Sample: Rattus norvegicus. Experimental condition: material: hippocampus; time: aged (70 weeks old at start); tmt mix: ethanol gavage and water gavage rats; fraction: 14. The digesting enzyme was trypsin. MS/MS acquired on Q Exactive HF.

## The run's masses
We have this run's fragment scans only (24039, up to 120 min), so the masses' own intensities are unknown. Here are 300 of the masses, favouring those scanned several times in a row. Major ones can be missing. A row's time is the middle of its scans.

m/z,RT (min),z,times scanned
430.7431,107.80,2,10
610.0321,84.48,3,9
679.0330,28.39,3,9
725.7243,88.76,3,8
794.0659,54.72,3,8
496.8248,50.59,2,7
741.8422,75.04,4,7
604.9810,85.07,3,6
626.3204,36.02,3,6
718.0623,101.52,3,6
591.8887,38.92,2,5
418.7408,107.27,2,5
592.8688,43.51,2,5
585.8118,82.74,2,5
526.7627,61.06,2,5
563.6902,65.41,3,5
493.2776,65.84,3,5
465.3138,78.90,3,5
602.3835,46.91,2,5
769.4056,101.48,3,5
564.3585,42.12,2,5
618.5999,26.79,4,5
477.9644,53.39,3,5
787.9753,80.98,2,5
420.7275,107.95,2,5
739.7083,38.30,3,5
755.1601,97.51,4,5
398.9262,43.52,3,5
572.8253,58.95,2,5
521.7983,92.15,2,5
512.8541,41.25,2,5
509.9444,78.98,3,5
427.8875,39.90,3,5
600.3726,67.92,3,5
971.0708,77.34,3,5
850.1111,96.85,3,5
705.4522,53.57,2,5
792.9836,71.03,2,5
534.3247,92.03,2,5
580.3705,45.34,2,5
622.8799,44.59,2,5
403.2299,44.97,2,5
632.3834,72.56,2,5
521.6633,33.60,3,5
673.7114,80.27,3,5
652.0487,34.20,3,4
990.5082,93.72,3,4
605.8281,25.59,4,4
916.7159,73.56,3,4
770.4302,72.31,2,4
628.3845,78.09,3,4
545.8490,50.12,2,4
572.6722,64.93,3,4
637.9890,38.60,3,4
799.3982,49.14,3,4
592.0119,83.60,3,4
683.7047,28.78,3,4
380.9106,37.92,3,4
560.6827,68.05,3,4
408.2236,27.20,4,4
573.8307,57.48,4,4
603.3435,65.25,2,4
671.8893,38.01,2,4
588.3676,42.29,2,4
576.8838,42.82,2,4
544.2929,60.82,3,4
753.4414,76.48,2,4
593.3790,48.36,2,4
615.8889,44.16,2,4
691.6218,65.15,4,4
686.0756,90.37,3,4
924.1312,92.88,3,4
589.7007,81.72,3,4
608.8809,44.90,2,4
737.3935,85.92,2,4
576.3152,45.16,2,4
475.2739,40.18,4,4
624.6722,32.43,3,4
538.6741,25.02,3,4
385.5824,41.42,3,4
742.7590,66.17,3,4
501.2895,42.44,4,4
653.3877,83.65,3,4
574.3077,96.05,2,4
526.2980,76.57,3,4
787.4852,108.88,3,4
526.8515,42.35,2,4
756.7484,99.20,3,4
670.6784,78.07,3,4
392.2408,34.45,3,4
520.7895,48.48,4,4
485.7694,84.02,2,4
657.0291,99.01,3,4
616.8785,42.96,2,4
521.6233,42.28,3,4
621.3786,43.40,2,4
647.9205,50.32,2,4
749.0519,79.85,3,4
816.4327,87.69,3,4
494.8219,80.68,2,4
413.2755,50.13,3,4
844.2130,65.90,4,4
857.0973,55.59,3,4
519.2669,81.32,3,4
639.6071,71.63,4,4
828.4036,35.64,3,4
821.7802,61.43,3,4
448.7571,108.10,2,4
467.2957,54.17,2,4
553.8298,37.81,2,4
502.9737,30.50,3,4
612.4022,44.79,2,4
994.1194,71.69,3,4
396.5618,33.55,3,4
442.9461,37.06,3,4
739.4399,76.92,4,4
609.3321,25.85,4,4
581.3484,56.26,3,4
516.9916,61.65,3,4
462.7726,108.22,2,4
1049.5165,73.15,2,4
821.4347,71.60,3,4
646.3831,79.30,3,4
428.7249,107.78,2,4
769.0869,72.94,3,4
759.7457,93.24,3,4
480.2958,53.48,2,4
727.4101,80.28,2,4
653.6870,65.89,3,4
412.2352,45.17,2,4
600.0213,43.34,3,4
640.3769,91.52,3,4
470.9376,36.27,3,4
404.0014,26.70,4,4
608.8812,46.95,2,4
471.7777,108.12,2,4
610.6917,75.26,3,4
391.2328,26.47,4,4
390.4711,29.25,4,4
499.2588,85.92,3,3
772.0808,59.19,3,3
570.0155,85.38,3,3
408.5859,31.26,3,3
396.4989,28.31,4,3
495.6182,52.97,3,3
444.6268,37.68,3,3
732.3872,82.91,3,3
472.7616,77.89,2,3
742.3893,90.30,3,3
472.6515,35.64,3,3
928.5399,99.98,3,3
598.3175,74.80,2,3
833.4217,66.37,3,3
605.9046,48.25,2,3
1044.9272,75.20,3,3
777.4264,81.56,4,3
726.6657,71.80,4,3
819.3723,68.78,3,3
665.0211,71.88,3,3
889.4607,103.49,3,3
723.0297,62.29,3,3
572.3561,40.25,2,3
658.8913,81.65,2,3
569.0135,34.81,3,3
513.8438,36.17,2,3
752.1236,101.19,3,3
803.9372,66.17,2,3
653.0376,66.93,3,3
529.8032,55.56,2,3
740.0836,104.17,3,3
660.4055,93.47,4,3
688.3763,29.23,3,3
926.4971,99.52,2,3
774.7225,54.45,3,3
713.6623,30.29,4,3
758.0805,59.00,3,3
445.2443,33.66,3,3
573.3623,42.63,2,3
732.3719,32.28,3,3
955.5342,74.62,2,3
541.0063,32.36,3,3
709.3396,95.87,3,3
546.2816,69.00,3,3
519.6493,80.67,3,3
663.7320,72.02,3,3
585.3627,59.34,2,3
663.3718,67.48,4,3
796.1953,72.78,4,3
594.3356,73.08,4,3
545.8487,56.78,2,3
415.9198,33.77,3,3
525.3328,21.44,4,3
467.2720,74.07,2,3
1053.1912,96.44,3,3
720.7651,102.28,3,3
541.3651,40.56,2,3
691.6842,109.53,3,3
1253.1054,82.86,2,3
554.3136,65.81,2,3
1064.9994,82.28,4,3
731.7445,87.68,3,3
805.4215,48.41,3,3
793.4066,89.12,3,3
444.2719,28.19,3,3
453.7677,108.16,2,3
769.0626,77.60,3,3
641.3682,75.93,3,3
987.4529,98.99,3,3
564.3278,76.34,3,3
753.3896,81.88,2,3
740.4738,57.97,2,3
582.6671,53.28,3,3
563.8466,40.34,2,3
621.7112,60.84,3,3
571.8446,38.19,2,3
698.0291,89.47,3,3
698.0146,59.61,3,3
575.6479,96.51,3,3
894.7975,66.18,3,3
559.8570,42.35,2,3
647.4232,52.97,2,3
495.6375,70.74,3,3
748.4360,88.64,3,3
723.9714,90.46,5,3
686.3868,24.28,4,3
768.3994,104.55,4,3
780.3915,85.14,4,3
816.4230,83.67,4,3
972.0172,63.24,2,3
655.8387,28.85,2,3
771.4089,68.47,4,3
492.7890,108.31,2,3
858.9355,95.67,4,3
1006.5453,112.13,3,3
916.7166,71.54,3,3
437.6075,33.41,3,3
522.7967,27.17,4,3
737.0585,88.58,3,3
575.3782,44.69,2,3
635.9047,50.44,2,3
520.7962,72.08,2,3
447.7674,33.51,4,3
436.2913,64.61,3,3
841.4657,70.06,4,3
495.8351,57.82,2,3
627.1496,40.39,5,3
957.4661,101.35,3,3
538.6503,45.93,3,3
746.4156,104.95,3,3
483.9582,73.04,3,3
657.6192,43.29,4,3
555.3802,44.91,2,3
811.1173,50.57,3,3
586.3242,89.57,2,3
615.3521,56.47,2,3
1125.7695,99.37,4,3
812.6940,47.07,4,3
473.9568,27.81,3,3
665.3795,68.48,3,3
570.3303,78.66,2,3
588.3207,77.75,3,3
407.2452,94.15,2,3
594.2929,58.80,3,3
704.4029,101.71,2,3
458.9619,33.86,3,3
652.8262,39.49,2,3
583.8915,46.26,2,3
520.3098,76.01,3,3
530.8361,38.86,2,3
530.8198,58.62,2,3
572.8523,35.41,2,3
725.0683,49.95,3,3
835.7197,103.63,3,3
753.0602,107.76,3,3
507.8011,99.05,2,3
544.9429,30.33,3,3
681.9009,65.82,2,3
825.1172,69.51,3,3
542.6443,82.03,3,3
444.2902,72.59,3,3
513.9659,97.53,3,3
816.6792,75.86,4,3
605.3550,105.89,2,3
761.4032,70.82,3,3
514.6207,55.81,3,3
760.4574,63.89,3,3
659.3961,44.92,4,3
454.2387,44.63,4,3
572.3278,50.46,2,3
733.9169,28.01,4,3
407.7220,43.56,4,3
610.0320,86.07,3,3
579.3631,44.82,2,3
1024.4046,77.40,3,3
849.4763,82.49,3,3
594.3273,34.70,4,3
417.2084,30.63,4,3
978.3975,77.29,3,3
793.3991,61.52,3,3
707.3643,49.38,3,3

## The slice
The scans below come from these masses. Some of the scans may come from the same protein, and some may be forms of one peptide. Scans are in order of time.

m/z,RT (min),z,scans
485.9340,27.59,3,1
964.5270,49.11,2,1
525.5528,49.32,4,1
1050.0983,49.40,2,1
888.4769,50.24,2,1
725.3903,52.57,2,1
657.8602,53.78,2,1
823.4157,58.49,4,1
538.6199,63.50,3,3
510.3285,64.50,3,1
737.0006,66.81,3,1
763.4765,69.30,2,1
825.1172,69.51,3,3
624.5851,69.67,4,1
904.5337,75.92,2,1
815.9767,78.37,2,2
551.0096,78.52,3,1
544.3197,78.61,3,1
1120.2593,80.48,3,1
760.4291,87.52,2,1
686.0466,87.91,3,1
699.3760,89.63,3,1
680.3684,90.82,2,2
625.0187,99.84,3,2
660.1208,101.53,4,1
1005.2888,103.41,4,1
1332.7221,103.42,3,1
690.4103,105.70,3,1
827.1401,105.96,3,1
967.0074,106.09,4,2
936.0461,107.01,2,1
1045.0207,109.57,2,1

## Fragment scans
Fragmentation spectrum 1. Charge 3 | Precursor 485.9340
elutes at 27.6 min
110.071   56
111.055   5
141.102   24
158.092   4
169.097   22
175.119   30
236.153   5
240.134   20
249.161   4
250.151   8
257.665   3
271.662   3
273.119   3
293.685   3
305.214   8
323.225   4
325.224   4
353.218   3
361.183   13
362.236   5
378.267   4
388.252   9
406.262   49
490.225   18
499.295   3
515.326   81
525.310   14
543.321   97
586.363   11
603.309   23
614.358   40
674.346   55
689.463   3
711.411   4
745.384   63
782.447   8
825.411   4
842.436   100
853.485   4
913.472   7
Fragment annotation:
y1+ +R 175.119
y3+ +AD 361.183
y4+ +E 490.225
y5+ +L 603.309
y6+ +A 674.346
y7+ +A 745.384
y8+ +P 842.436
y9+ +A 913.472
b1+ +[TMTpro]-T 406.262
b2+ +H 543.321
b3+ +A 614.358
b4+ +P 711.411
b5+ +A 782.447
b6+ +A 853.485
y1-NH3+ 158.092
y2-NH3+ 273.119
y8-NH3+ 825.411
b2-H2O+ 525.310
a1+ 378.267
a2+ 515.326
a3+ 586.363
AP-CO internal 141.102
AP internal 169.097
APA internal 240.134
PAAL internal 353.218
imm H 110.071
whole tag 305.214
ID: [TMTpro]-THAPAALEADR, 99%
From: Activator of 90 kDa heat shock protein ATPase homolog 1 (Ahsa1, M0R811)

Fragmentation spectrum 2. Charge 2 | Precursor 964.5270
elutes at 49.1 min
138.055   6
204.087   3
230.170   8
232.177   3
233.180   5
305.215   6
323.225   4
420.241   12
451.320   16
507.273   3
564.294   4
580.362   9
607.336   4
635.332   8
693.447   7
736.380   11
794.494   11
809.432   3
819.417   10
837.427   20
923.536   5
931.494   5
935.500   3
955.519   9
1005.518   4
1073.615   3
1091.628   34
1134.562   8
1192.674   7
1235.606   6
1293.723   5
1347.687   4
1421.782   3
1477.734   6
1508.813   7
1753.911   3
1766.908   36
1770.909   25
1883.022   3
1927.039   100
Fragment annotation:
y1+ +K[TMTpro] 451.320
y2+ +E 580.362
y3+ +L 693.447
y4+ +T 794.494
y5+ +E 923.536
y7+ +PA 1091.628
y8+ +T 1192.674
y9+ +T 1293.723
y11+ +GA 1421.782
y12+ +S 1508.813
b1+ +[TMTpro]-D 420.241
b2+ +S 507.273
b3+ +G 564.294
b4+ +A 635.332
b5+ +T 736.380
b6+ +T 837.427
b8+ +PA 1005.518
b9+ +E 1134.562
b10+ +T 1235.606
b12+ +LE 1477.734
y7-H2O+ 1073.615
b6-H2O+ 819.417
a4+ 607.336
a6+ 809.432
precursor-H2O++ 955.519
whole tag 305.215
ID: [TMTpro]-DSGATTPAETLEK[TMTpro], 99%
From: Junction mediating and regulatory protein, p53 cofactor (Jmy, M0R8J3)

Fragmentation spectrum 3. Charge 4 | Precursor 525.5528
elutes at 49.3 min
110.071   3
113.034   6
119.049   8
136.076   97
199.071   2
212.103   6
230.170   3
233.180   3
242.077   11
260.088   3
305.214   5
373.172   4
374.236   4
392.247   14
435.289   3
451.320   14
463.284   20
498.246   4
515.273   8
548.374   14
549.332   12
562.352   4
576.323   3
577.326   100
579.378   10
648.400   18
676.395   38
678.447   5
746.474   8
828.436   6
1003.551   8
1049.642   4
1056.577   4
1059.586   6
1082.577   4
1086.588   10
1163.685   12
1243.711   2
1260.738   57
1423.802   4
Fragment annotation:
y1+ +K[TMTpro] 451.320
y2+ +P 548.374
y4+ +PT 746.474
y6+ +FR 1049.642
y7+ +N 1163.685
y8+ +P 1260.738
y9+ +Y 1423.802
b1+ +[TMTpro]-S 392.247
b2+ +A 463.284
b3+ +N 577.326
b4+ +V 676.395
y8-NH3+ 1243.711
a2+ 435.289
a3+ 549.332
a4+ 648.400
PN internal 212.103
PNFR internal 515.273
imm Y 136.076
whole tag 305.214
ID: [TMTpro]-SANVYPNFRPTPK[TMTpro], 99%
From: NADH dehydrogenase [ubiquinone] 1 beta subcomplex subunit 4 (Ndufb4, A0A8I5ZPY8)

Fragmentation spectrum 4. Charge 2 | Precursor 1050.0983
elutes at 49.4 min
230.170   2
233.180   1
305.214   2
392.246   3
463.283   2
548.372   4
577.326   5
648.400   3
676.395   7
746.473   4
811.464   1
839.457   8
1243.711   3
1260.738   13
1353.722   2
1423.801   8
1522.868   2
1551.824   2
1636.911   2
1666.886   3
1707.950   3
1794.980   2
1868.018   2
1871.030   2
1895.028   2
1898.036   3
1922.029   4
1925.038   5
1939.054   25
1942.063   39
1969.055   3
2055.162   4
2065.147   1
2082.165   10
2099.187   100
Same neutral mass as scan 3, in a different charge state and at about the same time. Shared peaks include scan 3's b1+, b2+, b3+, b4+, y2+, y4+, y8+ and y9+.
Fragment annotation:
y2+ +PK[TMTpro] 548.372
y4+ +PT 746.473
y8+ 1260.738
y9+ +Y 1423.801
y10+ +V 1522.868
y11+ +N 1636.911
y12+ +A 1707.950
b1+ +[TMTpro]-S 392.246
b2+ +A 463.283
b3+ +N 577.326
b4+ +V 676.395
b5+ +Y 839.457
b9+ 1353.722
b11+ +PT 1551.824
y8-NH3+ 1243.711
a4+ 648.400
a5+ 811.464
precursor+ 2099.187
whole tag 305.214
ID: [TMTpro]-SANVYPNFRPTPK[TMTpro], 99%
From: NADH dehydrogenase [ubiquinone] 1 beta subcomplex subunit 4 (Ndufb4, A0A8I5ZPY8)

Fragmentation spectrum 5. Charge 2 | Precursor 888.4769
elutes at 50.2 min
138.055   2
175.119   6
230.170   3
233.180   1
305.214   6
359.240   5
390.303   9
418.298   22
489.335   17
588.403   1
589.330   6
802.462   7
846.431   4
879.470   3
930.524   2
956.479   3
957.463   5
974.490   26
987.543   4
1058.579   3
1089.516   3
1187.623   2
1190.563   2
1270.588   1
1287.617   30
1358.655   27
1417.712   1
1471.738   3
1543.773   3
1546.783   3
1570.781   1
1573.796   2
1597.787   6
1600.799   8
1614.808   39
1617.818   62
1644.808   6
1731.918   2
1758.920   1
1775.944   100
Fragment annotation:
y1+ +R 175.119
y3+ +AL 359.240
y5+ +TE 589.330
y8+ +GAE 846.431
y9+ +Q 974.490
y10+ +D 1089.516
y11+ +T 1190.563
y12+ +P 1287.617
y13+ +A 1358.655
b1+ +[TMTpro]-I 418.298
b2+ +A 489.335
b5+ +PTD 802.462
b6+ +Q 930.524
b7+ +G 987.543
b8+ +A 1058.579
b9+ +E 1187.623
b11+ +TE 1417.712
y9-H2O+ 956.479
y9-NH3+ 957.463
y12-NH3+ 1270.588
a1+ 390.303
precursor-H2O++ 879.470
precursor+ 1775.944
whole tag 305.214
ID: [TMTpro]-IAPTDQGAETEALR, 99%
From: 55 kDa erythrocyte membrane protein (Mpp1, Q6F6B2)

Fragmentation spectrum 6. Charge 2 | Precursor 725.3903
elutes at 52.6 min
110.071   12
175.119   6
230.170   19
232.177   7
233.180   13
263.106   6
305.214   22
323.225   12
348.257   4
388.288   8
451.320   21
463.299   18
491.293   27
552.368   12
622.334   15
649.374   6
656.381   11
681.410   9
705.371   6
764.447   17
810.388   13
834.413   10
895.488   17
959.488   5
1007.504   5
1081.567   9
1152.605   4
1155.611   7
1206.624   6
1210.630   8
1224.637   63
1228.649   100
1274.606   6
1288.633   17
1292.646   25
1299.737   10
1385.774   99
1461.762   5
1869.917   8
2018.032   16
Fragment annotation: no ion series assigned
ID: not identified

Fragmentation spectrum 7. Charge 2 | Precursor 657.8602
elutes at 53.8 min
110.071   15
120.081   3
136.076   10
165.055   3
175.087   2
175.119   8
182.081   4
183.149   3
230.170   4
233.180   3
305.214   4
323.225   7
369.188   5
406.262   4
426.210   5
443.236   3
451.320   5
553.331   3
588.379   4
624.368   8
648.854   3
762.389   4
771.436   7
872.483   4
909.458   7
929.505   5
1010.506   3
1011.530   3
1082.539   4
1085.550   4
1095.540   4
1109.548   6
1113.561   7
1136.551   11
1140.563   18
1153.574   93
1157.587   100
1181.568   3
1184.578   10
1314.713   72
Fragment annotation:
y1+ +R 175.119
y4+ +GPN 443.236
y7+ +AFT 762.389
y8+ +F 909.458
b1+ +[TMTpro]-T 406.262
b2+ +F 553.331
b3+ +A 624.368
b4+ +F 771.436
b5+ +T 872.483
b6+ +G 929.505
y3-NH3+ 369.188
y4-NH3+ 426.210
precursor-H2O++ 648.854
precursor+ 1314.713
imm F 120.081
whole tag 305.214
ID: [TMTpro]-TFAFTGPNR, 90%
From: NADH dehydrogenase [ubiquinone] 1 alpha subcomplex subunit 9, mitochondrial (Ndufa9, Q5BK63)

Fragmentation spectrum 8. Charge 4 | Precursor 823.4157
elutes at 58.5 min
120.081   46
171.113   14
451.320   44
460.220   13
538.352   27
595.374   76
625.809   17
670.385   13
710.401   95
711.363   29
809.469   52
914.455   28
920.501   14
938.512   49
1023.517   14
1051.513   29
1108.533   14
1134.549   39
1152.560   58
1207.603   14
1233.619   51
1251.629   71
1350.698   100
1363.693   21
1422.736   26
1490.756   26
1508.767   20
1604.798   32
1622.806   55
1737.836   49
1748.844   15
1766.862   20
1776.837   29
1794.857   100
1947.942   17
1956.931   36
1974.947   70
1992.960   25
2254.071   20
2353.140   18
Fragment annotation:
y1+ +K[TMTpro] 451.320
y2+ +S 538.352
y3+ +G 595.374
y4+ +D 710.401
y5+ +V 809.469
y6+ +E 938.512
b3+ +[TMTpro]-LHD 670.385
b5+ +ED 914.455
b6+ +H 1051.513
b7+ +T 1152.560
b8+ +V 1251.629
b9+ +V 1350.698
b11+ +AS 1508.767
b12+ +N 1622.806
b13+ +N[Deamidated] 1737.836
b14+ +G 1794.857
b16+ +PT 1992.960
b18+ +FN 2254.071
b19+ +V 2353.140
y6-H2O+ 920.501
b7-H2O+ 1134.549
b8-H2O+ 1233.619
b11-H2O+ 1490.756
b12-H2O+ 1604.798
b14-H2O+ 1776.837
b16-H2O+ 1974.947
a6+ 1023.517
a14+ 1766.862
VA internal 171.113
PTFN internal 460.220
imm F 120.081
ID: [TMTpro]-LHDEDHTVVASNN[Deamidated]GPTFNVEVDGSK[TMTpro], 80%; else [TMTpro]-LHDEDHTVVASN[Deamidated]NGPTFNVEVDGSK[TMTpro], 10%
Too few site-determining ions to place the modification firmly.
From: Propionyl-CoA carboxylase alpha chain, mitochondrial (Pcca, A0A8I6A8G9)

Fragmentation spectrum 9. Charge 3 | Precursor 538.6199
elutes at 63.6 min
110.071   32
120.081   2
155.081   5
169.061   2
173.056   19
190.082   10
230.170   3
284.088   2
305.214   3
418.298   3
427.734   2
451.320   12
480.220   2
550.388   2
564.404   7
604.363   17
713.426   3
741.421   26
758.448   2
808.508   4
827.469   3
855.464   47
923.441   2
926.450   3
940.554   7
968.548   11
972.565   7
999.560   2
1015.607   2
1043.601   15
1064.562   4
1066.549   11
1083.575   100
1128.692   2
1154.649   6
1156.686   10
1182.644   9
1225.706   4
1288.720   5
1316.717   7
Fragment annotation:
y2+ +GN 190.082
b1+ +[TMTpro]-L 418.298
b3+ +GE 604.363
b4+ +H 741.421
b5+ +N 855.464
b6+ +I 968.548
b7+ +D 1083.575
b8+ +V 1182.644
y2-NH3+ 173.056
b7-NH3+ 1066.549
a4+ 713.426
a5+ 827.469
a6+ 940.554
a8+ 1154.649
HNID internal 480.220
imm H 110.071
whole tag 305.214
ID: [TMTpro]-LGEHNIDVLEGN, 99%
From: Trypsin (P00761, Sus scrofa), a common contaminant

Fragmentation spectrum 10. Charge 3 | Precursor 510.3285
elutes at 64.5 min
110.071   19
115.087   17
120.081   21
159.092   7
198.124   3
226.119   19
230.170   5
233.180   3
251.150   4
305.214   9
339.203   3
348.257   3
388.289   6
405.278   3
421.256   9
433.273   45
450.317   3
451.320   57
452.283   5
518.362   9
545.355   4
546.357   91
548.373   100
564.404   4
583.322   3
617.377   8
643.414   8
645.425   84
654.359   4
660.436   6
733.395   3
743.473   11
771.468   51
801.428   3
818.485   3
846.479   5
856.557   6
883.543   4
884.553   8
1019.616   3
Fragment annotation:
y1+ +K[TMTpro] 451.320
y2+ +P 548.373
y3+ +P 645.425
b1+ +[TMTpro]-Q 433.273
b2+ +L 546.357
b3+ +P 643.414
b4+ +Q 771.468
b5+ +L 884.553
a1+ 405.278
a2+ 518.362
a4+ 743.473
a5+ 856.557
PQ-CO internal 198.124
PQ internal 226.119
LPQ internal 339.203
whole tag 305.214
ID: [TMTpro]-QLPQLPPK[TMTpro], 99%
From: Regulating synaptic membrane exocytosis protein 2 (Rims2, Q9JIS1)

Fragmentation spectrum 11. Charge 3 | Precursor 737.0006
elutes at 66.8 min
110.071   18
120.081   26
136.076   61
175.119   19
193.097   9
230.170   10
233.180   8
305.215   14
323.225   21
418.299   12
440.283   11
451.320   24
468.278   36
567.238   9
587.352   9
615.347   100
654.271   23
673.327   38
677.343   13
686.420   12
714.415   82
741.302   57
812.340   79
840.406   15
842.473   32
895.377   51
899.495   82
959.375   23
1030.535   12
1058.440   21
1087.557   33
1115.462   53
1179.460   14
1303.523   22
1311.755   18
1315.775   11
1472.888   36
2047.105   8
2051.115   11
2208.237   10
Fragment annotation:
y1+ +R 175.119
y4+ +C[Carbamidomethyl]MT 567.238
y5+ +S 654.271
y6+ +S 741.302
y7+ +A 812.340
y8+ +M[Oxidation] 959.375
y10+ +GY 1179.460
b1+ +[TMTpro]-Y 468.278
b2+ +F 615.347
b3+ +V 714.415
b4+ +Q 842.473
b5+ +G 899.495
b6+ +M 1030.535
b7+ +G 1087.557
y8-CH4SO+ 895.377
y9-CH4SO+ 1058.440
y10-CH4SO+ 1115.462
y12-CH4SO+ 1303.523
a1+ 440.283
a2+ 587.352
a3+ 686.420
imm F 120.081
imm Y 136.076
whole tag 305.215
ID: [TMTpro]-YFVQGMGYM[Oxidation]ASSC[Carbamidomethyl]MTR, 99%
From: Protein NDRG2 (Ndrg2, Q8VBU2)

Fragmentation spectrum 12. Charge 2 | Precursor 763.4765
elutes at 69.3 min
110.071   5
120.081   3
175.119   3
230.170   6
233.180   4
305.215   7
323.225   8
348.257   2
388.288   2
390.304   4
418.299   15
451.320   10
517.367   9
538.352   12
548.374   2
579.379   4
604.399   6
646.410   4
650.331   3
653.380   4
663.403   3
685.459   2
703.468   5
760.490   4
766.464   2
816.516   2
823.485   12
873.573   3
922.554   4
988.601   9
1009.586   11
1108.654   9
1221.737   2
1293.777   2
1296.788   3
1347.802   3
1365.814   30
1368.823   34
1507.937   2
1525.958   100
Fragment annotation:
y1+ +K[TMTpro] 451.320
y2+ +S 538.352
y3+ +D 653.380
y4+ +L 766.464
y5+ +G 823.485
y6+ +V 922.554
y7+ +S 1009.586
y8+ +V 1108.654
b1+ +[TMTpro]-L 418.299
b2+ +V 517.367
b3+ +S 604.399
b4+ +V 703.468
b5+ +G 760.490
b6+ +L 873.573
b7+ +D 988.601
b4-H2O+ 685.459
a1+ 390.304
whole tag 305.215
ID: [TMTpro]-LVSVGLDSK[TMTpro], 99%
From: Echinoderm microtubule-associated protein-like 5 (Eml5, Q6ED65)

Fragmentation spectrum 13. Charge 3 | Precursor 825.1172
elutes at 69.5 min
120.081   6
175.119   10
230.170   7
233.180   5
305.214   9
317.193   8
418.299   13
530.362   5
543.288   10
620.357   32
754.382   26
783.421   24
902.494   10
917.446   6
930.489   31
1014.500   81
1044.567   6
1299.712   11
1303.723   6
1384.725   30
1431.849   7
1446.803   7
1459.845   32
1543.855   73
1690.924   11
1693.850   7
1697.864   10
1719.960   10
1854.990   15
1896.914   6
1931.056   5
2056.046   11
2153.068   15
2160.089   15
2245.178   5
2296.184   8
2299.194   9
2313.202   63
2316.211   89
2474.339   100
Fragment annotation:
y1+ +R 175.119
y3+ +AA 317.193
y5+ +PE 543.288
y7+ +PN 754.382
y8+ +Y 917.446
y9+ +P 1014.500
y10+ +K[TMTpro] 1446.803
y11+ +P 1543.855
y12+ +F 1690.924
y15+ +SDY 2056.046
b1+ +[TMTpro]-L 418.299
b3+ +SD 620.357
b4+ +Y 783.421
b5+ +F 930.489
b7+ +PK[TMTpro] 1459.845
b9+ +PY 1719.960
b11+ +PN 1931.056
a5+ 902.494
a7+ 1431.849
PK[TMTpro] internal 530.362
imm F 120.081
whole tag 305.214
ID: [TMTpro]-LSDYFPK[TMTpro]PYPNPEAAR, 99%
From: Cytochrome c-1 (Cyc1, D3ZFQ8)

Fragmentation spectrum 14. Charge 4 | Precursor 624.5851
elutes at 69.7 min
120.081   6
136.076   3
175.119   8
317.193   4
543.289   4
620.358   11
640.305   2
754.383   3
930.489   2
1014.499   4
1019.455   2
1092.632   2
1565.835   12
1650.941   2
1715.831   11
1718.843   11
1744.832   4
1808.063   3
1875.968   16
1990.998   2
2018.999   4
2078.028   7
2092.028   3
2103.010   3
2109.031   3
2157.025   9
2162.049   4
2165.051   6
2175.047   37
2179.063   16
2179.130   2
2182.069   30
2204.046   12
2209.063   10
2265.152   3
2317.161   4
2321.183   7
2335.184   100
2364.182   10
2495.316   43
Fragment annotation: no ion series assigned
ID: none found

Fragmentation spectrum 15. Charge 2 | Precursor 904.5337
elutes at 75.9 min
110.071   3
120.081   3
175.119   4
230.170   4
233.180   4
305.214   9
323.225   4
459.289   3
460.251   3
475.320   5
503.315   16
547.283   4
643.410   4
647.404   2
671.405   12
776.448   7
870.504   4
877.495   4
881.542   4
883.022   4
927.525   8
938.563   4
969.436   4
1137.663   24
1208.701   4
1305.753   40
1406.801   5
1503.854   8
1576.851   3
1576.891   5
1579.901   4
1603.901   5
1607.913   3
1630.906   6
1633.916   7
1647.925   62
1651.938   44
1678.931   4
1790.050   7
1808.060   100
Fragment annotation:
y1+ +R 175.119
y4+ +PTS 460.251
y5+ +S 547.283
y8+ +PIL 870.504
y9+ +G 927.525
y11+ +PL 1137.663
y12+ +A 1208.701
y13+ +P 1305.753
y14+ +T 1406.801
b2+ +[TMTpro]-PT 503.315
b4+ +PA 671.405
b6+ +PL 881.542
b7+ +G 938.563
a2+ 475.320
a4+ 643.410
precursor+ 1808.060
whole tag 305.214
ID: [TMTpro]-PTPAPLGPILSPTSR, 99%
From: Phosphatidylinositol 4,5-bisphosphate 5-phosphatase A (Inpp5j, Q9JMC1)

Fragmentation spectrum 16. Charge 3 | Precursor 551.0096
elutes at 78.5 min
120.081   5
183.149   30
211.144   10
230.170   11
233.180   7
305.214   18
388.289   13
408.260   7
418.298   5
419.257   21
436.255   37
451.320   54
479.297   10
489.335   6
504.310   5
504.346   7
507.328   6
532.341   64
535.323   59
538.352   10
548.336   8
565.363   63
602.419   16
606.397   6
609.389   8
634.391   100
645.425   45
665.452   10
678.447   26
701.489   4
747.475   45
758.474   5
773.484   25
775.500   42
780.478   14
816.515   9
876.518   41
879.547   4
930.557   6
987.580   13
Fragment annotation:
y1+ +K[TMTpro] 451.320
y2+ +N 565.363
y3+ +L 678.447
y4+ +P 775.500
b1+ +[TMTpro]-M 436.255
b2+ +V 535.323
b3+ +V 634.391
b4+ +L 747.475
b5+ +E 876.518
y2-NH3+ 548.336
y4-NH3+ 758.474
a1+ 408.260
a2+ 507.328
a3+ 606.397
PL-CO internal 183.149
PL internal 211.144
whole tag 305.214
ID: [TMTpro]-MVVLEPLNK[TMTpro], 99%
From: Transient receptor potential cation channel subfamily V member 2 (Trpv2, Q9WUD2)

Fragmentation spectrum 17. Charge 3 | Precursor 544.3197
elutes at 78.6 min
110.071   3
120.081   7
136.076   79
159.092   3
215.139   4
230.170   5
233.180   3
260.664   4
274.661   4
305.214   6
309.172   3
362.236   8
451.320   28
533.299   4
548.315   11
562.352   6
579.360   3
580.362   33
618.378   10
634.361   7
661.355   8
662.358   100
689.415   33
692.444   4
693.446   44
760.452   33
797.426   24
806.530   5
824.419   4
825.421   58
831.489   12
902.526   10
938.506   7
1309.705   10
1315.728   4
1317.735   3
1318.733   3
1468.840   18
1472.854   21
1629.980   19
Fragment annotation:
y1+ +K[TMTpro] 451.320
y2+ +E 580.362
y3+ +L 693.446
y4+ +I 806.530
b1+ +[TMTpro]-G 362.236
b2+ +W 548.315
b3+ +N 662.358
b4+ +Y 825.421
b5+ +I 938.506
y2-H2O+ 562.352
a3+ 634.361
a4+ 797.426
imm Y 136.076
imm W 159.092
whole tag 305.214
ID: [TMTpro]-GWNYILEK[TMTpro], 99%
From: Nicotinamide phosphoribosyltransferase (Nampt, Q80Z29)

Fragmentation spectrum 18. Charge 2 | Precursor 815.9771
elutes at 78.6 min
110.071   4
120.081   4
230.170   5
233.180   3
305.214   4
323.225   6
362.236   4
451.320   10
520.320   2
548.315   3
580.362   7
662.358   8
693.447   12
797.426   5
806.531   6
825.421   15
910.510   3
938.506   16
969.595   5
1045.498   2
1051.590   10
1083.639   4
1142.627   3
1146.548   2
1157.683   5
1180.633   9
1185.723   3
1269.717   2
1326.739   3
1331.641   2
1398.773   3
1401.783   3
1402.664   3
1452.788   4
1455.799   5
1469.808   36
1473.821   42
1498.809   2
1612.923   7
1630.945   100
Same neutral mass as scan 17, at another charge and at about the same time. Shared peaks include scan 17's b2+, b3+, b4+, b5+, y1+, y2+, y3+ and y4+.
Fragment annotation:
y1+ +K[TMTpro] 451.320
y2+ +E 580.362
y3+ +L 693.447
y4+ +I 806.531
y5+ +Y 969.595
y6+ +N 1083.639
y7+ +W 1269.717
b1+ +[TMTpro]-G 362.236
b2+ +W 548.315
b3+ +N 662.358
b4+ +Y 825.421
b5+ +I 938.506
b6+ +L 1051.590
b7+ +E 1180.633
a2+ 520.320
a4+ 797.426
a5+ 910.510
precursor+ 1630.945
whole tag 305.214
ID: [TMTpro]-GWNYILEK[TMTpro], 99%
From: Nicotinamide phosphoribosyltransferase (Nampt, Q80Z29)

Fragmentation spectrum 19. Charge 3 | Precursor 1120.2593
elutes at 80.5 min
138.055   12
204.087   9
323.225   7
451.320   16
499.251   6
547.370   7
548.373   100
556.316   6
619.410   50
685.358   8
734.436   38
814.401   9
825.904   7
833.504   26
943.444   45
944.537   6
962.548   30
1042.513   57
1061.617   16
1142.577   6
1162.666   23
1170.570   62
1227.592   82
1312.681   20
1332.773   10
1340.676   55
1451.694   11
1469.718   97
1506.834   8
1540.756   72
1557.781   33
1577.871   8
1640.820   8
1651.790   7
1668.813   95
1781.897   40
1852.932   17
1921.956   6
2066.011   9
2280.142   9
Fragment annotation:
y1+ +K[TMTpro] 451.320
y2+ +P 548.373
y3+ +A 619.410
y4+ +D 734.436
y5+ +V 833.504
y6+ +E 962.548
y7+ +V 1061.617
y8+ +T 1162.666
y10+ +GL 1332.773
y12+ +SS 1506.834
y13+ +A 1577.871
b2+ +[TMTpro]-NH 556.316
b3+ +E 685.358
b4+ +E 814.401
b5+ +E 943.444
b6+ +V 1042.513
b7+ +Q 1170.570
b8+ +G 1227.592
b9+ +L 1340.676
b10+ +E 1469.718
b11+ +A 1540.756
b12+ +Q 1668.813
b13+ +I 1781.897
b14+ +A 1852.932
y6-H2O+ 944.537
b12-NH3+ 1651.790
b12-H2O++ 825.904
b15-H2O+ 1921.956
b17-H2O+ 2066.011
b19-H2O+ 2280.142
a7+ 1142.577
a9+ 1312.681
a12+ 1640.820
ID: [TMTpro]-NHEEEVQGLEAQIASSGLTVEVDAPK[TMTpro], 99%
From: Keratin, type I cytoskeletal 18 (Krt18, Q5BJY9) (or a close relative)

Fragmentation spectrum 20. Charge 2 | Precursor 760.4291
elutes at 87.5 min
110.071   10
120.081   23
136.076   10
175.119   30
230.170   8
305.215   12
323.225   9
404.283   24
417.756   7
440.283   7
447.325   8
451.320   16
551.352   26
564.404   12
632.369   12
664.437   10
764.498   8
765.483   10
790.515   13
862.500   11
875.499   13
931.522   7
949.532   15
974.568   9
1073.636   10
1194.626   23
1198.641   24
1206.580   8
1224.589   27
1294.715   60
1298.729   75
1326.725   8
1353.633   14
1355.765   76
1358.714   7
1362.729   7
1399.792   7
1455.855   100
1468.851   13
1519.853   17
Fragment annotation:
y1+ +R 175.119
precursor+ 1519.853
imm Y 136.076
whole tag 305.215
ID: [TMTpro]-M[Oxidation]IYYLLLDR, 35%
From: Serine/threonine-protein kinase BRSK1 (Brsk1, B2DD29), if the peptide is right

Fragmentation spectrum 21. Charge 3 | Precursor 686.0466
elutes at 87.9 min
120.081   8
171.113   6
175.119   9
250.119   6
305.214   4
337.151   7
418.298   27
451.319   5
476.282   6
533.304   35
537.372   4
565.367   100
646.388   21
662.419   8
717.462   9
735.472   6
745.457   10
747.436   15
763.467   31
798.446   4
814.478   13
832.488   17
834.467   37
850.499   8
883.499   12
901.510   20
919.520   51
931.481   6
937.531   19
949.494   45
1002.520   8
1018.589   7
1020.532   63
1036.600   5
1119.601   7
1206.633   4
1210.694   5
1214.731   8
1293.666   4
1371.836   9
Fragment annotation:
y1+ +R 175.119
y4+ +SLT 476.282
y5+ +G 533.304
y6+ +L 646.388
y7+ +T 747.436
y8+ +S 834.467
y9+ +D 949.494
y10+ +A 1020.532
y11+ +V 1119.601
y12+ +S 1206.633
y13+ +S 1293.666
b1+ +[TMTpro]-L 418.298
b2+ +F 565.367
b3+ +P 662.419
b4+ +T 763.467
b5+ +S 850.499
b6+ +S 937.531
b7+ +V 1036.600
y9-H2O+ 931.481
y10-H2O+ 1002.520
b4-H2O+ 745.457
b5-H2O+ 832.488
b6-H2O+ 919.520
b7-H2O+ 1018.589
a2+ 537.372
a4+ 735.472
VA internal 171.113
imm F 120.081
whole tag 305.214
ID: [TMTpro]-LFPTSSVADSTLGSLTR, 99%
From: a variant or close relative of Regulating synaptic membrane exocytosis protein 2 (Rims2, Q9JIS1)

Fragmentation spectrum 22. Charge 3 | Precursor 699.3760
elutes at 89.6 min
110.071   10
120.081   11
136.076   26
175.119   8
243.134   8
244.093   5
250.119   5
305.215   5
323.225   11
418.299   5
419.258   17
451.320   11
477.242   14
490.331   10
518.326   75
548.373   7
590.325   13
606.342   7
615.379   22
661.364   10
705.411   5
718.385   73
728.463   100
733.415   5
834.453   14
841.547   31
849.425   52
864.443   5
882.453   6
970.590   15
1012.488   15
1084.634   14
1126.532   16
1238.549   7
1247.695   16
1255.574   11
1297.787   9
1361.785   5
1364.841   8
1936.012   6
Fragment annotation:
y1+ +R 175.119
y4+ +SQS 477.242
y5+ +L 590.325
y6+ +A 661.364
y7+ +G 718.385
y8+ +M 849.425
y9+ +Y 1012.488
y10+ +N 1126.532
y11+ +E 1255.574
b1+ +[TMTpro]-N 419.258
b2+ +V 518.326
b3+ +P 615.379
b4+ +L 728.463
b5+ +L 841.547
b6+ +E 970.590
b7+ +N 1084.634
b8+ +Y 1247.695
y11-NH3+ 1238.549
a2+ 490.331
LE internal 243.134
EN internal 244.093
imm Y 136.076
whole tag 305.215
ID: [TMTpro]-NVPLLENYMGALSQSR, 99%
From: Hydroxylysine kinase (Hykk, A6J4N2)

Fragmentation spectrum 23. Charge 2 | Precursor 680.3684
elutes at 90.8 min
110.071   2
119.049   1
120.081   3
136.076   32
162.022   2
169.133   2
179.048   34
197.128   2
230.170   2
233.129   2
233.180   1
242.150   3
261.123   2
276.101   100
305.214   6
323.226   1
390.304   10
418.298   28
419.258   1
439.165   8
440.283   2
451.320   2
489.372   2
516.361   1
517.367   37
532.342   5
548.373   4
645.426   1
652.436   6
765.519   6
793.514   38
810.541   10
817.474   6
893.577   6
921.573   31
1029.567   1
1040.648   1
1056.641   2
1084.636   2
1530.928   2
Fragment annotation:
y1+ +C[Carbamidomethyl] 179.048
y2+ +P 276.101
y3+ +Y 439.165
b1+ +[TMTpro]-I 418.298
b2+ +V 517.367
b4+ +YL 793.514
b5+ +Q 921.573
b6+ +Y 1084.636
a1+ 390.304
a2+ 489.372
a3+ 652.436
a4+ 765.519
a5+ 893.577
a6+ 1056.641
YP-CO internal 233.129
LQ internal 242.150
YP internal 261.123
imm Y 136.076
whole tag 305.214
ID: [TMTpro]-IVYLQYPC[Carbamidomethyl], 99%
From: Acylamino-acid-releasing enzyme (Apeh, P13676)

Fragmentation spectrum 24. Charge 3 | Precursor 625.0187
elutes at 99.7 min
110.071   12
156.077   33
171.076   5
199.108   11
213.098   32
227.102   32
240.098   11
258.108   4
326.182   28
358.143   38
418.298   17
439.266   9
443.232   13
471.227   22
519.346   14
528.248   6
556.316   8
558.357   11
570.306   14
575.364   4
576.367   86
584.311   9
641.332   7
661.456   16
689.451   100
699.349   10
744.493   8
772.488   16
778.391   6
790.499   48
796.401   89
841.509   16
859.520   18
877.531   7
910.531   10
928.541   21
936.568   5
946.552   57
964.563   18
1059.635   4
Fragment annotation:
y1+ +H 156.077
y2+ +G 213.098
y3+ +L 326.182
y4+ +I 439.266
y5+ +M 570.306
y6+ +E 699.349
y7+ +P 796.401
b1+ +[TMTpro]-L 418.298
b2+ +T 519.346
b3+ +G 576.367
b4+ +L 689.451
b5+ +T 790.499
b6+ +S 877.531
b7+ +S 964.563
y7-H2O+ 778.391
b3-H2O+ 558.357
b5-H2O+ 772.488
b6-H2O+ 859.520
b7-H2O+ 946.552
b8-H2O+ 1059.635
a4+ 661.456
a7+ 936.568
PE-CO internal 199.108
PE internal 227.102
PEM internal 358.143
IPEM internal 471.227
PEMIL internal 584.311
PEMILG internal 641.332
imm H 110.071
ID: [TMTpro]-LTGLTSSIPEMILGH, 99%
From: Protein NDRG2 (Ndrg2, Q8VBU2)

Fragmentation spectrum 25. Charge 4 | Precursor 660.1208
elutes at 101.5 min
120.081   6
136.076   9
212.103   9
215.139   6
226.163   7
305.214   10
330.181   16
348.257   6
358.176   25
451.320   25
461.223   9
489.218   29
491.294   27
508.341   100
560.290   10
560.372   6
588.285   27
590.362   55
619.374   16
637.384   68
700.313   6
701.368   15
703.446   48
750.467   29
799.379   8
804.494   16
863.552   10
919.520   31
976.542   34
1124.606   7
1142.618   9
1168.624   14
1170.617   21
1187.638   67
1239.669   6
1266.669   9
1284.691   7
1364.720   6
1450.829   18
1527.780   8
Fragment annotation:
y1+ +K[TMTpro] 451.320
y1++ 226.163
y2+ +G 508.341
y3+ +E 637.384
y4+ +L 750.467
y5+ +L 863.552
y10+ 1450.829
b1+ +[TMTpro]-W 491.294
b2+ +V 590.362
b3+ +L 703.446
b4+ +T 804.494
b5+ +D 919.520
b6+ +G 976.542
b8+ +PN 1187.638
b9+ +P 1284.691
y3-H2O+ 619.374
b8-NH3+ 1170.617
b9-H2O+ 1266.669
b10-NH3+ 1364.720
b11-NH3+ 1527.780
PN internal 212.103
LT internal 215.139
PPY internal 358.176
PPYM internal 489.218
PPYMV internal 588.285
PNPPYM internal 700.313
PPYMVL internal 701.368
imm Y 136.076
whole tag 305.214
ID: [TMTpro]-WVLTDGPNPPYMVLLEGK[TMTpro], 99%
From: Nicastrin (Ncstn, Q8CGU6)

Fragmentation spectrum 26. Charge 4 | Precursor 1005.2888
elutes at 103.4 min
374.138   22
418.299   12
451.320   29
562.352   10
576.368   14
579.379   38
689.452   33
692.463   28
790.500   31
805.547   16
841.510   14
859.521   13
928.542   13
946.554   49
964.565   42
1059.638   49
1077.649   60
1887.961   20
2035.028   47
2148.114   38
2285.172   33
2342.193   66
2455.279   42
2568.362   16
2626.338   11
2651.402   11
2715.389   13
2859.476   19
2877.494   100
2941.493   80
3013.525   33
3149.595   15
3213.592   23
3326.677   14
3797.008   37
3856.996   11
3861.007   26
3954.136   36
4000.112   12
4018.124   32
Relative to scan 24, the neutral mass is about 2145.09 Da heavier. Shared peaks include scan 24's b1+, b3+, b4+, b5+ and b7+. Shifted by that mass: that scan's y5+ to 2715.389 (y21+ here), y7+ to 2941.493 (y23+ here).
Fragment annotation:
y1+ +K[TMTpro] 451.320
y2+ +Q 579.379
y3+ +I 692.463
y4+ +L 805.547
y14+ 1887.961
y15+ +F 2035.028
y16+ +L 2148.114
y17+ +H 2285.172
y18+ +G 2342.193
y19+ +L 2455.279
y20+ +I 2568.362
y21+ +M[Oxidation] 2715.389
y23+ +PE 2941.493
b1+ +[TMTpro]-L 418.299
b3+ +TG 576.368
b4+ +L 689.452
b5+ +T 790.500
b7+ +SS 964.565
b8+ +I 1077.649
b21+ 2626.338
b27+ 3213.592
b28+ +L 3326.677
y2-NH3+ 562.352
y21-CH4SO+ 2651.402
y23-CH4SO+ 2877.494
b6-H2O+ 859.521
b7-H2O+ 946.554
b8-H2O+ 1059.638
b27-CH4SO+ 3149.595
precursor+ 4018.124
PEM[Oxidation] internal 374.138
ID: [TMTpro]-LTGLTSSIPEM[Oxidation]ILGHLFSQEELSGNSELIQK[TMTpro] plus a sodium ion in place of a proton (+21.982 Da), site not determined, 80%; else [TMTpro]-LTGLTSSIP[Oxidation]EMILGHLFSQEELSGNSELIQK[TMTpro] with a sodium ion in place of a proton (+21.982 Da); the site is not settled, 10%
Too few site-determining ions to place the modification firmly.
From: Protein NDRG2 (Ndrg2, Q8VBU2)

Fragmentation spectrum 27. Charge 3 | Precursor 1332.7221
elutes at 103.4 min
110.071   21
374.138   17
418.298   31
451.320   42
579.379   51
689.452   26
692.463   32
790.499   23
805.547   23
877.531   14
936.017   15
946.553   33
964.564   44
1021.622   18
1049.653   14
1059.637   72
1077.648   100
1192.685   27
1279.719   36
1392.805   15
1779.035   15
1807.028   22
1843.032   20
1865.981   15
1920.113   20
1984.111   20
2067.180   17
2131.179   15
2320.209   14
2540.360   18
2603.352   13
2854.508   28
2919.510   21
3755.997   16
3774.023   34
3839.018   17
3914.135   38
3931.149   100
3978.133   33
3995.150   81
Compared with scan 24, the neutral mass is about 2123.11 Da heavier. Recurring here: that scan's b1+, b4+, b5+, b6+ and b7+. Shifted by that mass: that scan's y7+ to 2919.510 (y23+ here).
Fragment annotation:
y1+ +K[TMTpro] 451.320
y2+ +Q 579.379
y3+ +I 692.463
y4+ +L 805.547
y6+ +SE 1021.622
y8+ +GN 1192.685
y9+ +S 1279.719
y10+ +L 1392.805
y14+ 1865.981
y18+ 2320.209
y23+ 2919.510
b1+ +[TMTpro]-L 418.298
b4+ +TGL 689.452
b5+ +T 790.499
b6+ +S 877.531
b7+ +S 964.564
b8+ +I 1077.648
b15++ 936.017
b16+ +L 1984.111
b17+ +F 2131.179
b7-H2O+ 946.553
b8-H2O+ 1059.637
b15-CH4SO+ 1807.028
b16-CH4SO+ 1920.113
b17-CH4SO+ 2067.180
b21-CH4SO+ 2540.360
a8+ 1049.653
PEM[Oxidation] internal 374.138
imm H 110.071
ID: [TMTpro]-LTGLTSSIPEM[Oxidation]ILGHLFSQEELSGNSELIQK[TMTpro], 99%
From: Protein NDRG2 (Ndrg2, Q8VBU2)

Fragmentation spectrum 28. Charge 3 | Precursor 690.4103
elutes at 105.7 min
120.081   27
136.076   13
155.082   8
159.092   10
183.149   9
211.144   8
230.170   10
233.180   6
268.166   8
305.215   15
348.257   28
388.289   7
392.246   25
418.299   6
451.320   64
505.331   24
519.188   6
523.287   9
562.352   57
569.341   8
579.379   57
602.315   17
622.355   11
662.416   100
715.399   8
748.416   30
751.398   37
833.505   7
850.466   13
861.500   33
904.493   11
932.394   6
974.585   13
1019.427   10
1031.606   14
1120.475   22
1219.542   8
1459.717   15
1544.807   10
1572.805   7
Fragment annotation:
y1+ +K[TMTpro] 451.320
y2+ +C[Trioxidation] 602.315
y3+ +L 715.399
b5+ 748.416
b6+ +L 861.500
b7+ +I 974.585
b8+ +G 1031.606
a1+ 392.246
a2+ 505.331
a6+ 833.505
IGP internal 268.166
whole tag 305.215
ID: [TMTpro]-DIASGLIGPLILC[Trioxidation]K[TMTpro], 90%
From: Ceruloplasmin (Cp, P13635)

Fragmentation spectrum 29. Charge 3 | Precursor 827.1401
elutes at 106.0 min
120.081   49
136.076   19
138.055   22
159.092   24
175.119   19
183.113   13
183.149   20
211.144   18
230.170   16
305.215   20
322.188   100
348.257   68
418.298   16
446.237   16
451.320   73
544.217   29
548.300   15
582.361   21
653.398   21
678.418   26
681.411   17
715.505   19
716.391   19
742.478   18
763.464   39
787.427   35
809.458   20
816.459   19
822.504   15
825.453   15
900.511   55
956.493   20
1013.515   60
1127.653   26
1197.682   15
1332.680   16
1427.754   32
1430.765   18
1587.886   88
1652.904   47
Fragment annotation:
y1+ +K[TMTpro] 451.320
y2+ +M 582.361
y3+ +A 653.398
y4+ +Y 816.459
y7+ +PLT 1127.653
b3+ +[TMTpro]-M[Oxidation]LL 678.418
b4+ +M[Oxidation] 825.453
b5+ +M 956.493
b6+ +G 1013.515
imm Y 136.076
whole tag 305.215
ID: [TMTpro]-M[Oxidation]LLM[Oxidation]MGLLLPLTYAMK[TMTpro], 65%; else [TMTpro]-M[Oxidation]LLMM[Oxidation]GLLLPLTYAMK[TMTpro], 35%
Too few site-determining ions to place the modification firmly.
From: Cytochrome c-1 (Cyc1, D3ZFQ8)

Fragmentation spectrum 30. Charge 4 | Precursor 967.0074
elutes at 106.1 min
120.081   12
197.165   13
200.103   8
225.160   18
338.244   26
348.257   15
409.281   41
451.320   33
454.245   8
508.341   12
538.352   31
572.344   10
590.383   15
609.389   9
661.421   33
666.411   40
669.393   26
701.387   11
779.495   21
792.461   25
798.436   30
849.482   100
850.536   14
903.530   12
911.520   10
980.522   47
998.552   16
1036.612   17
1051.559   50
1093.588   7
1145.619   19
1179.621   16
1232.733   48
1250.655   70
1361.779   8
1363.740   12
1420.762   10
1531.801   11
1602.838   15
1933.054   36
Fragment annotation:
y1+ +K[TMTpro] 451.320
y2+ +S 538.352
y3+ +M 669.393
y4+ +E 798.436
y5+ +L 911.520
y6+ +S 998.552
y7+ +F 1145.619
y11+ 1531.801
y12+ +A 1602.838
b3+ +[TMTpro]-TAI 590.383
b4+ +A 661.421
b5+ +M 792.461
b6+ +G 849.482
b7+ +M 980.522
b8+ +A 1051.559
b9+ +Q 1179.621
b10+ +A 1250.655
b11+ +L 1363.740
b12+ +G 1420.762
AQ internal 200.103
imm F 120.081
ID: [TMTpro]-TAIAMGMAQALGPDTPFTAIAGSEIFSLEMSK[TMTpro], 99%
From: RuvB-like helicase (Ruvbl2, A0A8I6AAZ0)

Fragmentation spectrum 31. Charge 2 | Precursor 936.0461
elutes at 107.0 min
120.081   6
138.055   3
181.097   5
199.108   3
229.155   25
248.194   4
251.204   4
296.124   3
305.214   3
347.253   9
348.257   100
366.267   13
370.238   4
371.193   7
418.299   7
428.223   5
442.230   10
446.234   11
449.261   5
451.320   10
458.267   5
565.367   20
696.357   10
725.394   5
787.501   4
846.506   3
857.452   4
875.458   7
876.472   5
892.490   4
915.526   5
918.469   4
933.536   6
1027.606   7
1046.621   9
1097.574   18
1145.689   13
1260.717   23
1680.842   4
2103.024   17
Fragment annotation:
y2+ +PL 229.155
b1+ +[TMTpro]-L 418.299
b2+ +F 565.367
b5+ +PPS 846.506
b6+ +S 933.536
b7+ +L 1046.621
b8+ +V 1145.689
b9+ +D 1260.717
b6-H2O+ 915.526
imm F 120.081
whole tag 305.214
ID: [TMTpro]-LFPPSSLVDPTLAPL, 99%
From: Regulating synaptic membrane exocytosis protein 2 (Rims2, Q9JIS1) (or a close relative)

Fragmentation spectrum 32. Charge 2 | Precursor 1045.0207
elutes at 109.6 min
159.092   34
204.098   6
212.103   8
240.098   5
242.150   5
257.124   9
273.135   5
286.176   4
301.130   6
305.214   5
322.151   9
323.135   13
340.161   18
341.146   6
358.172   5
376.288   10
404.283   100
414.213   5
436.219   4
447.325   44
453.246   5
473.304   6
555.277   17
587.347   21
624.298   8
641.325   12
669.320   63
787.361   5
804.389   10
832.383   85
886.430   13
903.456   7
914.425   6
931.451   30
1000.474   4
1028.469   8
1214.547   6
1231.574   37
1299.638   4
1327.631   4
Fragment annotation:
y2+ +AN 204.098
b1+ +[TMTpro]-V 404.283
b2+ +C[Trioxidation] 555.277
b3+ +N 669.320
b4+ +Y 832.383
b5+ +V 931.451
b7+ +NW 1231.574
y3-H2O+ 257.124
b5-NH3+ 914.425
b6-NH3+ 1028.469
b7-NH3+ 1214.547
b8-NH3+ 1327.631
a1+ 376.288
a3+ 641.325
a4+ 804.389
a5+ 903.456
IQ internal 242.150
NW-CO internal 273.135
TIA internal 286.176
NW internal 301.130
QQT-H2O internal 340.161
QQT internal 358.172
NWI internal 414.213
imm W 159.092
whole tag 305.214
ID: [TMTpro]-VC[Trioxidation]NYVNWIQQTIAAN, 90%
From: Trypsin (P00761, Sus scrofa), a common contaminant

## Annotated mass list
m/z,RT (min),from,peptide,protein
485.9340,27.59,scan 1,[TMTpro]-THAPAALEADR,Ahsa1
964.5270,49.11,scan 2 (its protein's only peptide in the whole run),[TMTpro]-DSGATTPAETLEK[TMTpro],Jmy (rests on one peptide)
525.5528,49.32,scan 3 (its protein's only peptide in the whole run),[TMTpro]-SANVYPNFRPTPK[TMTpro],Ndufb4 (rests on one peptide)
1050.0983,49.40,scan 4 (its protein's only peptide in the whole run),[TMTpro]-SANVYPNFRPTPK[TMTpro],Ndufb4 (rests on one peptide)
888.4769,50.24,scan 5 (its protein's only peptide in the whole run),[TMTpro]-IAPTDQGAETEALR,Mpp1 (rests on one peptide)
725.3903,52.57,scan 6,unknown,-
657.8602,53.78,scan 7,[TMTpro]-TFAFTGPNR,Ndufa9
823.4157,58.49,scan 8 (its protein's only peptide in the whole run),[TMTpro]-LHDEDHTVVASNN[Deamidated]GPTFNVEVDGSK[TMTpro] (site uncertain),Pcca (rests on one peptide)
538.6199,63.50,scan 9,[TMTpro]-LGEHNIDVLEGN,"Trypsin (P00761) of Sus scrofa, a contaminant"
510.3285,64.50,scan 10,[TMTpro]-QLPQLPPK[TMTpro],Rims2
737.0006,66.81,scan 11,[TMTpro]-YFVQGMGYM[Oxidation]ASSC[Carbamidomethyl]MTR,Ndrg2
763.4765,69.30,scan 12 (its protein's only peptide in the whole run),[TMTpro]-LVSVGLDSK[TMTpro],Eml5 (rests on one peptide)
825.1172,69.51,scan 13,[TMTpro]-LSDYFPK[TMTpro]PYPNPEAAR,Cyc1
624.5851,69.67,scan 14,unknown,-
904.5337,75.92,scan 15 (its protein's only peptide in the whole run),[TMTpro]-PTPAPLGPILSPTSR,Inpp5j (rests on one peptide)
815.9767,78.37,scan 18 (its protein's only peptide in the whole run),[TMTpro]-GWNYILEK[TMTpro],Nampt (rests on one peptide)
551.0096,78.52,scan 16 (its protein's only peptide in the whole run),[TMTpro]-MVVLEPLNK[TMTpro],Trpv2 (rests on one peptide)
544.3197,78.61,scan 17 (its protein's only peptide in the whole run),[TMTpro]-GWNYILEK[TMTpro],Nampt (rests on one peptide)
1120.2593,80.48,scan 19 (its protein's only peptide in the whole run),[TMTpro]-NHEEEVQGLEAQIASSGLTVEVDAPK[TMTpro],Krt18 (or a close relative) (rests on one peptide)
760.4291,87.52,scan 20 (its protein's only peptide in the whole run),[TMTpro]-M[Oxidation]IYYLLLDR (only a guess),"Brsk1, if the peptide is right (rests on one peptide)"
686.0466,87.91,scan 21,[TMTpro]-LFPTSSVADSTLGSLTR,a variant or close relative of Rims2
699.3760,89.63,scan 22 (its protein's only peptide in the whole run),[TMTpro]-NVPLLENYMGALSQSR,Hykk (rests on one peptide)
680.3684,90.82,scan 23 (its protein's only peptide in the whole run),[TMTpro]-IVYLQYPC[Carbamidomethyl],Apeh (rests on one peptide)
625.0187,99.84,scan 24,[TMTpro]-LTGLTSSIPEMILGH,Ndrg2
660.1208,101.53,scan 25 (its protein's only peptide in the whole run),[TMTpro]-WVLTDGPNPPYMVLLEGK[TMTpro],Ncstn (rests on one peptide)
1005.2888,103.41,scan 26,[TMTpro]-LTGLTSSIPEM[Oxidation]ILGHLFSQEELSGNSELIQK[TMTpro] with a sodium ion in place of a proton (+21.982 Da) (unlocalised) (site uncertain),Ndrg2
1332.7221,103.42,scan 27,[TMTpro]-LTGLTSSIPEM[Oxidation]ILGHLFSQEELSGNSELIQK[TMTpro],Ndrg2
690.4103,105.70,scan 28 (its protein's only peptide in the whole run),[TMTpro]-DIASGLIGPLILC[Trioxidation]K[TMTpro],Cp (rests on one peptide)
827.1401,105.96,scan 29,[TMTpro]-M[Oxidation]LLM[Oxidation]MGLLLPLTYAMK[TMTpro] (site uncertain),Cyc1
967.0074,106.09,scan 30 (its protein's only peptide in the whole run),[TMTpro]-TAIAMGMAQALGPDTPFTAIAGSEIFSLEMSK[TMTpro],Ruvbl2 (rests on one peptide)
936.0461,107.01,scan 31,[TMTpro]-LFPPSSLVDPTLAPL,Rims2 (or a close relative)
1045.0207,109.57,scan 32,[TMTpro]-VC[Trioxidation]NYVNWIQQTIAAN,"Trypsin (P00761) of Sus scrofa, a contaminant"

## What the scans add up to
- Scans 9 and 32: 2 peptides of Trypsin (P00761, Sus scrofa), a common contaminant. These scans cover residues 58-69 and 217-231 of its 231 residues.
- Scans 10, 21 and 31: 3 peptides of Regulating synaptic membrane exocytosis protein 2 (Rims2, Q9JIS1) or of its close relatives.
- Scans 11, 24, 26 and 27: 3 peptides of Protein NDRG2 (Ndrg2, Q8VBU2). These scans cover residues 186-216 and 309-324 of its 371 residues.
- Scans 13 and 29: 2 peptides of Cytochrome c-1 (Cyc1, D3ZFQ8). These scans cover residues 172-187 and 293-308 of its 326 residues.